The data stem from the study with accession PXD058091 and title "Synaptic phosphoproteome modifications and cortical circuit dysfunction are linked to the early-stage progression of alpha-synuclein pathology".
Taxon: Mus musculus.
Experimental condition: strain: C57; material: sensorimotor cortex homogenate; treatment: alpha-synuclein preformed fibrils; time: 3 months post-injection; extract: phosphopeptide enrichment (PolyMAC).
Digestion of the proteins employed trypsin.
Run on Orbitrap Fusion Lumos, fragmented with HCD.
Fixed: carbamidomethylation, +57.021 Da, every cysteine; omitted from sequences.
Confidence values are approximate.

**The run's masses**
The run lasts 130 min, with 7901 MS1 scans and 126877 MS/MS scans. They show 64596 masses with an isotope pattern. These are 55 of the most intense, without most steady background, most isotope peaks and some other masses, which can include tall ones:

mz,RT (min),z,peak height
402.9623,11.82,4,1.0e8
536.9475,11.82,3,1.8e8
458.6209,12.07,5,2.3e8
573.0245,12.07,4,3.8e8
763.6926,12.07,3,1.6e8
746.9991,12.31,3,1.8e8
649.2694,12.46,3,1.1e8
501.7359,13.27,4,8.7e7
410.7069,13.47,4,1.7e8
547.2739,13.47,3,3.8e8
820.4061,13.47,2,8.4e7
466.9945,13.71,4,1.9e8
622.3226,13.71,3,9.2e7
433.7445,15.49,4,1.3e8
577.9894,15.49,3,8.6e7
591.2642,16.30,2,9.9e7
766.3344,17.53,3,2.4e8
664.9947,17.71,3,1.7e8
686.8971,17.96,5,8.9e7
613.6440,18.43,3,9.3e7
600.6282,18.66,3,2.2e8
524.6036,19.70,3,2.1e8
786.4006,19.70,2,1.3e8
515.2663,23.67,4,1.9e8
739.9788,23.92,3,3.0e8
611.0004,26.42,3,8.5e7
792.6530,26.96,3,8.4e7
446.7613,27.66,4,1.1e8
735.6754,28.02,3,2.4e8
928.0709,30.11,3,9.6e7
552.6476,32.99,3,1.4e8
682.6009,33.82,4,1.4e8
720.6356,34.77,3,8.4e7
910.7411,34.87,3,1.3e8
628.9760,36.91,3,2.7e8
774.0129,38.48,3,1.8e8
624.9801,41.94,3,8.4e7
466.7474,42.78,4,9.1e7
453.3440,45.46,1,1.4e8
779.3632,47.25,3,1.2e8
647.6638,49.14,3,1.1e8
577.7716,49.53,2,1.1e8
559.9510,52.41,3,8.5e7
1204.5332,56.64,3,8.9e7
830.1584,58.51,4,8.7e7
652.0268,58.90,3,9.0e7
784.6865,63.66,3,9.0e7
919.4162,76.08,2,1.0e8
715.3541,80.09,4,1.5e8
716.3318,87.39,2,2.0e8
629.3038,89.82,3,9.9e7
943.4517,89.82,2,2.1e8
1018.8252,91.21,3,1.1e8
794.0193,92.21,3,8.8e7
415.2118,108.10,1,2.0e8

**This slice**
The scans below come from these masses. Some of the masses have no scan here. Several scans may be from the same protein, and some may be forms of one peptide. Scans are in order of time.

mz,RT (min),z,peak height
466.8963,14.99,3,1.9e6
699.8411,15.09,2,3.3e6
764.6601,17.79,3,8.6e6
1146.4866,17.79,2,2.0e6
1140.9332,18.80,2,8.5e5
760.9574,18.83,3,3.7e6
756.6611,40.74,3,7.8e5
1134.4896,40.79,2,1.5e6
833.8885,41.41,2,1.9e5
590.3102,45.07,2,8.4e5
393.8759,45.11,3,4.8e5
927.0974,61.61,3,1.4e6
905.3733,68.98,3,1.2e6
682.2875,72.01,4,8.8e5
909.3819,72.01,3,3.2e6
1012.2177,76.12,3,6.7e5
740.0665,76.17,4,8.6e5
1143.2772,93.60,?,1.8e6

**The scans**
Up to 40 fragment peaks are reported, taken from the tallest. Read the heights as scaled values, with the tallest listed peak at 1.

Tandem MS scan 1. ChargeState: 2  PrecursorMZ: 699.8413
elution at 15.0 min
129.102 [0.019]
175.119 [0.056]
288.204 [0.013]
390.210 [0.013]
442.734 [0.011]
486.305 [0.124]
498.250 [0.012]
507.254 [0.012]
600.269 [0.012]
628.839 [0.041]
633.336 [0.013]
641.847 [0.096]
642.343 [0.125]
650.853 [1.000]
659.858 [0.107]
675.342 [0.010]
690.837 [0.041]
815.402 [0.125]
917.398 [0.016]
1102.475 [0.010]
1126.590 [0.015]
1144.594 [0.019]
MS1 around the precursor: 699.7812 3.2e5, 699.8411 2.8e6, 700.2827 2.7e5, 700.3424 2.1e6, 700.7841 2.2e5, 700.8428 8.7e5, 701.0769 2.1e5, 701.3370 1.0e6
Explained peaks:
  175.119 y1 +R
  288.204 y2 +L
  486.305 y4 +PT
  675.342 b7
  1144.594 y12-H3PO4
  815.402 b9-H3PO4
  507.254 b11-H3PO4 2+
  1126.590 b12-H3PO4
  650.853 p-H3PO4 2+
  690.837 p-H2O 2+
Suggested sequence: RTATSASAS(ph)PTLR
Est. probability: 0.90
Protein: Auxilin (Dnajc6, Q80TZ3)

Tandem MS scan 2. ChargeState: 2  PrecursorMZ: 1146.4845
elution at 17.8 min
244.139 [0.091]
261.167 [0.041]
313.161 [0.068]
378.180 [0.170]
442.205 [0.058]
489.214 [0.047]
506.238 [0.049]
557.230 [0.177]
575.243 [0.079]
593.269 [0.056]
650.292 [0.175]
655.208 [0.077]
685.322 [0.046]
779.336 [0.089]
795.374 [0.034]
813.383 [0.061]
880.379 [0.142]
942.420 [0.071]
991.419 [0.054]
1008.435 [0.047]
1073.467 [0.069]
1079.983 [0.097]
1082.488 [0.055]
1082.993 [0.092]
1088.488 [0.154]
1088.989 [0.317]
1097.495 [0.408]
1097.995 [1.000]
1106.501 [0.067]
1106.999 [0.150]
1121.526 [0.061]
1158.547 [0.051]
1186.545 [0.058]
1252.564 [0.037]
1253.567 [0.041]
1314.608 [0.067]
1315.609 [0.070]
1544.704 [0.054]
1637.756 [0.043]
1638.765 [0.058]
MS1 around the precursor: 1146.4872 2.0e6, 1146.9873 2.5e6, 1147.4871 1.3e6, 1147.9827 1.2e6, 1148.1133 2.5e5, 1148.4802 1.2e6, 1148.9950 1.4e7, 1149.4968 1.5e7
Explained peaks:
  378.180 y3 +CAK
  506.238 y4 +Q
  593.269 y5 +S
  650.292 y6 +G
  779.336 y7 +E
  880.379 y8 +T
  1008.435 y9 +Q
  1121.526 y10 +L
  1252.564 y11 +M
  1637.756 y14 +KQE
  244.139 b2 +RS
  655.208 b5 +S(ph)ED
  489.214 y4-NH3
  991.419 y9-NH3
  313.161 b3-H3PO4
  442.205 b4-H3PO4
  557.230 b5-H3PO4
  685.322 b6-H3PO4
  813.383 b7-H3PO4
  942.420 b8-H3PO4
  1073.467 b9-H3PO4
  1186.545 b10-H3PO4
  1314.608 b11-H3PO4
  1544.704 b13-H3PO4
  1097.495 p-H3PO4 2+
  1097.995 p-H3PO4 2+ isotope
  1253.567 y11 isotope
  1315.609 b11-H3PO4 isotope
  1638.765 y14 isotope
Suggested sequence: RSS(ph)EDKQEMLQTEGSQCAK
Est. probability: 0.85
Not ruled out: RS(ph)SEDKQEMLQTEGSQCAK (prob. 0.15)
These differ only in where the modification sits.
Protein: V-type proton ATPase subunit H (Atp6v1h, Q8BVE3)

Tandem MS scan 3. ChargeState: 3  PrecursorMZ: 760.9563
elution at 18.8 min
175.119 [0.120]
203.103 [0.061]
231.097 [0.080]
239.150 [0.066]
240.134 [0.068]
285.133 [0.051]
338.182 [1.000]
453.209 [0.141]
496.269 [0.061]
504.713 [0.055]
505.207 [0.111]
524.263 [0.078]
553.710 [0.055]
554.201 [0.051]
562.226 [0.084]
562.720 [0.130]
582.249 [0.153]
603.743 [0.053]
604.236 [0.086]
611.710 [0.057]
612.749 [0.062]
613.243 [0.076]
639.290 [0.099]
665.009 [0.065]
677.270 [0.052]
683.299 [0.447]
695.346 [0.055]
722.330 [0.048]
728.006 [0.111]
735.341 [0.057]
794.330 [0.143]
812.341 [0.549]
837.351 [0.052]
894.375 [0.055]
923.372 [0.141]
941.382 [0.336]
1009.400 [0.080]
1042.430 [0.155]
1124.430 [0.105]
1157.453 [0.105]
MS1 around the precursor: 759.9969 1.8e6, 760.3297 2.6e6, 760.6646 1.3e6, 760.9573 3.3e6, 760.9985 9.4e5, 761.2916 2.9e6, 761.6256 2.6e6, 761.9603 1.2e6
Explained peaks:
  175.119 y1 +R
  338.182 y2 +Y
  453.209 y3 +D
  582.249 y4 +E
  683.299 y5 +T
  812.341 y6 +E
  941.382 y7 +E
  1042.430 y8 +T
  1157.453 y9 +D
  794.330 y6-H2O
  923.372 y7-H2O
  239.150 b2-H2O
  240.134 b2-NH3
  524.263 b4-NH3
  639.290 b5-NH3
  611.710 b10-NH3 2+
  203.103 internal TE-CO
  231.097 internal TE
  285.133 internal FH
Suggested sequence: QKFHDS(ph)EGDDTEETEDYR
Est. probability: 0.99
Protein: Bcl-2-associated transcription factor 1 (Bclaf1, Q8K019)

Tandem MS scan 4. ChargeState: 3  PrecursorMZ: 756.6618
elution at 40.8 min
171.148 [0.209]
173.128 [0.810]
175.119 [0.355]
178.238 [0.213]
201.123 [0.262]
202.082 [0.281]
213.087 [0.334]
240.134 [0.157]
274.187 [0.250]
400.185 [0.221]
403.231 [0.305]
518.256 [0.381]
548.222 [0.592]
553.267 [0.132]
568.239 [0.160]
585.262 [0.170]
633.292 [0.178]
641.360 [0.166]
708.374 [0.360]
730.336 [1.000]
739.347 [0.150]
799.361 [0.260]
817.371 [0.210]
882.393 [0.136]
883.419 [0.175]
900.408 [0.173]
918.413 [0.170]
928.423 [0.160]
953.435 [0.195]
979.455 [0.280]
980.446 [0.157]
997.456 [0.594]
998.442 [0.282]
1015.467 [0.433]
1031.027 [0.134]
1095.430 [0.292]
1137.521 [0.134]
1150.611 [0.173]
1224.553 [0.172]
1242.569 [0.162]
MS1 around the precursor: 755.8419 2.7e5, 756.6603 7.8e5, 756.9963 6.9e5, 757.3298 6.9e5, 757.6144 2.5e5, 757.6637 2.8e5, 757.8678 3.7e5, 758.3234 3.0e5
Explained peaks:
  175.119 y1 +R
  274.187 y2 +V
  403.231 y3 +E
  518.256 y4 +D
  730.336 y6 +PD
  1095.430 y9 +PTS(ph)
  548.222 y9 2+
  201.123 b2 +SL
  1015.467 b10
  799.361 y7-H3PO4
  400.185 y7-H3PO4 2+
  900.408 y8-H3PO4
  1242.569 y12-H3PO4
  585.262 b6-H2O
  997.456 b10-H2O
  998.442 b10-NH3
  173.128 a2
  202.082 internal SN
  213.087 internal PD
Suggested sequence: SLSNSNPDISGTPTS(ph)PDDEVR
Est. probability: 0.85
Not ruled out: SLSNSNPDISGTPT(ph)SPDDEVR (prob. 0.10)
These differ only in where the modification sits.
Protein: Dedicator of cytokinesis protein 7 (Dock7, Q8R1A4)

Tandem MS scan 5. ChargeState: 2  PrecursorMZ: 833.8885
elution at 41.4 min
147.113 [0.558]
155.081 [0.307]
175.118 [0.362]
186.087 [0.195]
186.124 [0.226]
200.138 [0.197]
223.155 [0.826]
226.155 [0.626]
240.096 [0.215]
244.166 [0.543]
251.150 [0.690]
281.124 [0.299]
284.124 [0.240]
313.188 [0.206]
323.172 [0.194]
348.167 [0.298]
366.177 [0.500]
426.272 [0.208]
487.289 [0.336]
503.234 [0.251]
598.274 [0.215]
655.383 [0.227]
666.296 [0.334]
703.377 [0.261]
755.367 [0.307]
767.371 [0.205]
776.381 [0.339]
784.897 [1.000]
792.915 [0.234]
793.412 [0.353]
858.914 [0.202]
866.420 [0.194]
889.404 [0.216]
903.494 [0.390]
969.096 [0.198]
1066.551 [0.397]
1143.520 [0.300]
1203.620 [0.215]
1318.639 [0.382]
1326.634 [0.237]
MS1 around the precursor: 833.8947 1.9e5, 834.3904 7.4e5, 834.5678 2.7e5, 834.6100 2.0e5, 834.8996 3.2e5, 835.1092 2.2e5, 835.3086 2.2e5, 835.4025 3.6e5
Explained peaks:
  147.113 y1 +K
  244.166 y2 +P
  251.150 b2 +HL
  366.177 b3 +D
  503.234 b4 +H
  666.296 b5 +Y
  866.420 b7 +TV
  1143.520 b9 +YN
  226.155 y2-H2O
  313.188 y3-H3PO4
  426.272 y4-H3PO4
  703.377 y6-H3PO4
  903.494 y8-H3PO4
  1066.551 y9-H3PO4
  1203.620 y10-H3PO4
  1318.639 y11-H3PO4
  348.167 b3-H2O
  223.155 a2
  784.897 p-H3PO4 2+
Suggested sequence: HLDHYTVYNLS(ph)PK
Est. probability: 0.99
Protein: Auxilin (Dnajc6, Q80TZ3)

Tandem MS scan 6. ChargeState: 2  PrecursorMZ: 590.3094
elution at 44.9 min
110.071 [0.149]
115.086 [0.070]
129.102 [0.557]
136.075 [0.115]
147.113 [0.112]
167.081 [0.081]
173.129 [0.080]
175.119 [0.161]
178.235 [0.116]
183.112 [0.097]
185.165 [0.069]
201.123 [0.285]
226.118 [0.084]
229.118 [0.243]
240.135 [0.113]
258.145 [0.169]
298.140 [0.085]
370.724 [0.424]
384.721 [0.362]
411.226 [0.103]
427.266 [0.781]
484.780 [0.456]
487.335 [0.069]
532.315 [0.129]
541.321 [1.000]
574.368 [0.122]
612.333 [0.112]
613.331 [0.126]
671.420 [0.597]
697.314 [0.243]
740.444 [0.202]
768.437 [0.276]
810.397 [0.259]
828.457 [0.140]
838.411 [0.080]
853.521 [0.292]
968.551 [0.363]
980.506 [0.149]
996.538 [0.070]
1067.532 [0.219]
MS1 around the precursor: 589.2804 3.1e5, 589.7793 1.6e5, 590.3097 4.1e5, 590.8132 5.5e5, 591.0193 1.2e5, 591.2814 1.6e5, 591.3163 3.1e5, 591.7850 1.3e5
Explained peaks:
  147.113 y1 +K
  487.335 y4 +ALR
  574.368 y5 +S
  671.420 y6 +P
  838.411 y7 +S(ph)
  229.118 b2 +ID
  129.102 y1-H2O
  740.444 y7-H3PO4
  370.724 y7-H3PO4 2+
  853.521 y8-H3PO4
  427.266 y8-H3PO4 2+
  968.551 y9-H3PO4
  484.780 y9-H3PO4 2+
  411.226 b4-H3PO4
  201.123 a2
  541.321 p-H3PO4 2+
Suggested sequence: IDIS(ph)PSALRK
Est. probability: 0.99
Protein: Bcl-2-associated transcription factor 1 (Bclaf1, Q8K019)

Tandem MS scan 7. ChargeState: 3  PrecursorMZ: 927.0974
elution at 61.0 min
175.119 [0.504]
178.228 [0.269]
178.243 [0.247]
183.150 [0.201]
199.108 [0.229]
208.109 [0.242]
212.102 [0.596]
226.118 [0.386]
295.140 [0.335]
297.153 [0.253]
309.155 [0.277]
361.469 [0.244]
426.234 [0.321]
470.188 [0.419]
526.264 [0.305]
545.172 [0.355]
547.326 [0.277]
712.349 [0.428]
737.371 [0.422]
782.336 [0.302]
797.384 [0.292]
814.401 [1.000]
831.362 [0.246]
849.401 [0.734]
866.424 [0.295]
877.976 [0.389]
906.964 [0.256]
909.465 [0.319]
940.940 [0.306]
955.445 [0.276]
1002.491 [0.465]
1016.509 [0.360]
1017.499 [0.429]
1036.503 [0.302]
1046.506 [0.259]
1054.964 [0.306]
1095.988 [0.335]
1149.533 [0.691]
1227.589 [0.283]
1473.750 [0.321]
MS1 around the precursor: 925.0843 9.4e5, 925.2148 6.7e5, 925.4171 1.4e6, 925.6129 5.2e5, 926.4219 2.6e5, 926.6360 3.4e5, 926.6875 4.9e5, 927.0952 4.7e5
Explained peaks:
  175.119 y1 +R
  712.349 y6
  849.401 y7 +H
  1149.533 y11
  1473.750 y15
  737.371 y15 2+
  814.401 y17 2+ +PG
  426.234 b4
  1017.499 y9-H2O
  940.940 y20-H3PO4 2+
  1046.506 y22-H3PO4 2+
  183.150 a2
  212.102 internal GPG
  309.155 internal PGPG
Suggested sequence: LPNTYPNS(ph)PSPGPGGLGGSVHYATMAR as its M+1 isotope
Est. probability: 0.45
Not ruled out: LPNTYPNSPS(ph)PGPGGLGGSVHYATMAR as its M+1 isotope (prob. 0.45)
These differ only in where the modification sits.
Protein: Dedicator of cytokinesis protein 7 (Dock7, Q8R1A4)

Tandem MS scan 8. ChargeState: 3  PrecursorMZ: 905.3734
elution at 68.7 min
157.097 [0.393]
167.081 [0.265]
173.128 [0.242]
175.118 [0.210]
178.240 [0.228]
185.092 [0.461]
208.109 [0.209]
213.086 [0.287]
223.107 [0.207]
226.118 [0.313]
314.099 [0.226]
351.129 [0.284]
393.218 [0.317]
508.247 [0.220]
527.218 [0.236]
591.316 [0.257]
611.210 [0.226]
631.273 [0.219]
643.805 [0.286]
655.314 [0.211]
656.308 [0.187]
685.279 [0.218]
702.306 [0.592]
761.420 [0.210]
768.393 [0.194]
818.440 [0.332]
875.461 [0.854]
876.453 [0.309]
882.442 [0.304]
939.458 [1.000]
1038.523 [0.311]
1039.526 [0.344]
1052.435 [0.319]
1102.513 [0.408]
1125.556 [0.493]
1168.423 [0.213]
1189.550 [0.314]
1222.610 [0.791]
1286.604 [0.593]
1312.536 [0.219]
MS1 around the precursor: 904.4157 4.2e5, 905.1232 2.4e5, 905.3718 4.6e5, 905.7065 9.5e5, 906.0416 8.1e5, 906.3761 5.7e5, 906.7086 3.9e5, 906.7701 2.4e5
Explained peaks:
  393.218 y3 +M(ox)VK
  508.247 y4 +D
  655.314 y5 +F
  768.393 y6 +L
  882.442 y8 +GG
  939.458 y9 +G
  1102.513 y10 +Y
  1189.550 y11 +S
  1286.604 y12 +P
  643.805 y12 2+
  631.273 b6
  702.306 b7 +A
  1168.423 b11
  591.316 y5-CH4SO
  761.420 y7-CH4SO
  818.440 y8-CH4SO
  875.461 y9-CH4SO
  1038.523 y10-CH4SO
  1125.556 y11-CH4SO
  1222.610 y12-CH4SO
  314.099 b3-H2O
  685.279 b7-NH3
  1039.526 y10-CH4SO isotope
Suggested sequence: DSENKGASS(ph)PDMEPSYGGGLFDM(ox)VK
Est. probability: 0.80
Not ruled out: DSENKGAS(ph)SPDMEPSYGGGLFDM(ox)VK (prob. 0.20)
These differ only in where the modification sits.
Protein: Auxilin (Dnajc6, Q80TZ3)

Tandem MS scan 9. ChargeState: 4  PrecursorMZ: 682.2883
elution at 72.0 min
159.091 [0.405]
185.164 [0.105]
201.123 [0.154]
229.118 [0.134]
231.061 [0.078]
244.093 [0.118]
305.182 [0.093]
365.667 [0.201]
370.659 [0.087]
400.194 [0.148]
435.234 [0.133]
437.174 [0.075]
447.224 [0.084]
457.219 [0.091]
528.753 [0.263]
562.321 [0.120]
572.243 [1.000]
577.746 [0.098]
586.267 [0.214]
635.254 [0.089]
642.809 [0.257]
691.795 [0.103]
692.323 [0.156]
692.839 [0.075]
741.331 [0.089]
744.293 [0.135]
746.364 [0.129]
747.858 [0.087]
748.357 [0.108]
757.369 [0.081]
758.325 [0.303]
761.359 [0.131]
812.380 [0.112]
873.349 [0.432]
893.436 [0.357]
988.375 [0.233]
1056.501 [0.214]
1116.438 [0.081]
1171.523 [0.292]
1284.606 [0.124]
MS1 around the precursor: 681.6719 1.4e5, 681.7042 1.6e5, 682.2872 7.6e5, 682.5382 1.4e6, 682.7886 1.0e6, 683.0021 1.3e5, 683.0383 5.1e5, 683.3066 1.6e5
Explained peaks:
  305.182 y3 +SAK
  562.321 y5 +KE
  577.746 y9 2+
  635.254 y10 2+ +D
  691.795 y11 2+ +L
  741.331 y12 2+ +V
  400.194 b4
  457.219 b5 +G
  572.243 b6 +D
  758.325 b7 +W
  873.349 b8 +D
  437.174 b8 2+
  988.375 b9 +D
  1116.438 b10 +Q
  201.123 y2-NH3
  746.364 y7-H3PO4
  893.436 y8-H3PO4
  447.224 y8-H3PO4 2+
  1056.501 y9-H3PO4
  528.753 y9-H3PO4 2+
  1171.523 y10-H3PO4
  586.267 y10-H3PO4 2+
  1284.606 y11-H3PO4
  642.809 y11-H3PO4 2+
  370.659 b7-H2O 2+
  229.118 internal EV
  231.061 internal DD
  244.093 internal DQ
  159.091 immonium W
Suggested sequence: GRADGDWDDQEVLDYFS(ph)DKESAK
Est. probability: 0.98
Protein: Bcl-2-associated transcription factor 1 (Bclaf1, Q8K019)

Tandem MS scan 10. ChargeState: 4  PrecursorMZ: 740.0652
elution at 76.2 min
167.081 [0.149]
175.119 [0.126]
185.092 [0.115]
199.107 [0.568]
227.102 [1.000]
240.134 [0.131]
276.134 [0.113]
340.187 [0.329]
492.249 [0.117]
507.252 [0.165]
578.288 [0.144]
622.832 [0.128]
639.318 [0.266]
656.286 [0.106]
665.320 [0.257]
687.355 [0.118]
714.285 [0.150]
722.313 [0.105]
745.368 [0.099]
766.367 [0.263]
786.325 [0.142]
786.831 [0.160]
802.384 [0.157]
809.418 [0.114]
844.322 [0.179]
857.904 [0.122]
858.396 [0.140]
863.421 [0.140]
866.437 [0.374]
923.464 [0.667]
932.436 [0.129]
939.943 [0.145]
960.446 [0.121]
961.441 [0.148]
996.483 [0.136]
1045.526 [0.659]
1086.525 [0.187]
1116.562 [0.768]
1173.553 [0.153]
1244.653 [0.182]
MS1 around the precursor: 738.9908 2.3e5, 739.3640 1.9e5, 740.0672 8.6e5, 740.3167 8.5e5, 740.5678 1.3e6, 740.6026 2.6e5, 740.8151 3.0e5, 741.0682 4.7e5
Explained peaks:
  492.249 y4
  639.318 y5 +F
  809.418 y7 +GL
  866.437 y8 +G
  923.464 y9 +G
  1086.525 y10 +Y
  1173.553 y11 +S
  961.441 b9
  714.285 b13 2+
  844.322 b15 2+ +ME
  578.288 y11-H2O 2+
Suggested sequence: MKDSENKGASS(ph)PDMEPSYGGGLFDMVK
Est. probability: 0.65
Not ruled out: MKDSENKGAS(ph)SPDMEPSYGGGLFDMVK (prob. 0.20)
These differ only in where the modification sits.
Protein: Auxilin (Dnajc6, Q80TZ3)

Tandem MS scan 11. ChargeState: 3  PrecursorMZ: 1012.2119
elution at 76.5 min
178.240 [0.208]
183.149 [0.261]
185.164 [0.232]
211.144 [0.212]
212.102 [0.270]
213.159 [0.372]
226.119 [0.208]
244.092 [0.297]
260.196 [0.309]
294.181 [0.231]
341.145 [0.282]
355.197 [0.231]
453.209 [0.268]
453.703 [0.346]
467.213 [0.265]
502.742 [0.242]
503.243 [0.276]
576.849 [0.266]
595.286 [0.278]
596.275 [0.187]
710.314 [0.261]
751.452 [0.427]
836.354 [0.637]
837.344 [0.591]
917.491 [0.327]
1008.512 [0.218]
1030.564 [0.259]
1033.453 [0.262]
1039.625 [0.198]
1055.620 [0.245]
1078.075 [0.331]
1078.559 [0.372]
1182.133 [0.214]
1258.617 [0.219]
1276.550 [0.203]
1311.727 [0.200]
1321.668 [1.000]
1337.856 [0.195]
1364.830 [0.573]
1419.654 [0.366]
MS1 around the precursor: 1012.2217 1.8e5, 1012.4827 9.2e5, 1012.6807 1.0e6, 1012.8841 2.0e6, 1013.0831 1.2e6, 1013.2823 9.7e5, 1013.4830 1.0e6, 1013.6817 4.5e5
Explained peaks:
  1419.654 y14
  213.159 b2 +VI
  1055.620 b10
  576.849 b11 2+ +P
  1364.830 b13 +LV
  751.452 b14 2+ +H
  1321.668 y14-H3PO4
  185.164 a2
Suggested sequence: VILPPRPGPQPLVHIPEEGVQAGAGLS(ph)PK as its M+1 isotope
Est. probability: 0.60
Protein: Phospholipid phosphatase-related protein type 3 (Plppr3, Q7TPB0), if the peptide is right

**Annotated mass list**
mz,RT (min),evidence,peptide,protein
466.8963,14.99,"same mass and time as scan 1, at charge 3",RTATSASAS(ph)PTLR,Dnajc6
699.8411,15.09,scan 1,RTATSASAS(ph)PTLR,Dnajc6
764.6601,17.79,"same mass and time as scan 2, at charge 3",RSS(ph)EDKQEMLQTEGSQCAK (site uncertain),Atp6v1h
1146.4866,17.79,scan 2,RSS(ph)EDKQEMLQTEGSQCAK (site uncertain),Atp6v1h
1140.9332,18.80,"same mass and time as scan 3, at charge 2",QKFHDS(ph)EGDDTEETEDYR,Bclaf1
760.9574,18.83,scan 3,QKFHDS(ph)EGDDTEETEDYR,Bclaf1
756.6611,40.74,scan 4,SLSNSNPDISGTPTS(ph)PDDEVR (site uncertain),Dock7
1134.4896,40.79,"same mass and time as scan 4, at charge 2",SLSNSNPDISGTPTS(ph)PDDEVR (site uncertain),Dock7
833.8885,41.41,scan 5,HLDHYTVYNLS(ph)PK,Dnajc6
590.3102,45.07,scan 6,IDIS(ph)PSALRK,Bclaf1
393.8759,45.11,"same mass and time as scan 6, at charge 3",IDIS(ph)PSALRK,Bclaf1
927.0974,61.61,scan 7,LPNTYPNS(ph)PSPGPGGLGGSVHYATMAR as its M+1 isotope (site uncertain),Dock7
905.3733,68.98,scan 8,DSENKGASS(ph)PDMEPSYGGGLFDM(ox)VK (site uncertain),Dnajc6
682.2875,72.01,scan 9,GRADGDWDDQEVLDYFS(ph)DKESAK,Bclaf1
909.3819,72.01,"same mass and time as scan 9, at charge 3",GRADGDWDDQEVLDYFS(ph)DKESAK,Bclaf1
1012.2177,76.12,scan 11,VILPPRPGPQPLVHIPEEGVQAGAGLS(ph)PK as its M+1 isotope (uncertain),"Plppr3, if the peptide is right"
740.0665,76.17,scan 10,MKDSENKGASS(ph)PDMEPSYGGGLFDMVK (site uncertain),Dnajc6
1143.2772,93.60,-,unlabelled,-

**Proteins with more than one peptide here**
- Scans 1, 5, 8 and 10: 4 peptides of Auxilin (Dnajc6, Q80TZ3). These scans cover residues 26-52, 127-139 and 587-599 of its 938 residues.
- Scans 3, 6 and 9: 3 peptides of Bcl-2-associated transcription factor 1 (Bclaf1, Q8K019). These scans cover residues 367-407 and 653-662 of its 919 residues.
- Scans 4 and 7: 2 peptides of Dedicator of cytokinesis protein 7 (Dock7, Q8R1A4). These scans cover residues 855-881 and 896-916 of its 2130 residues.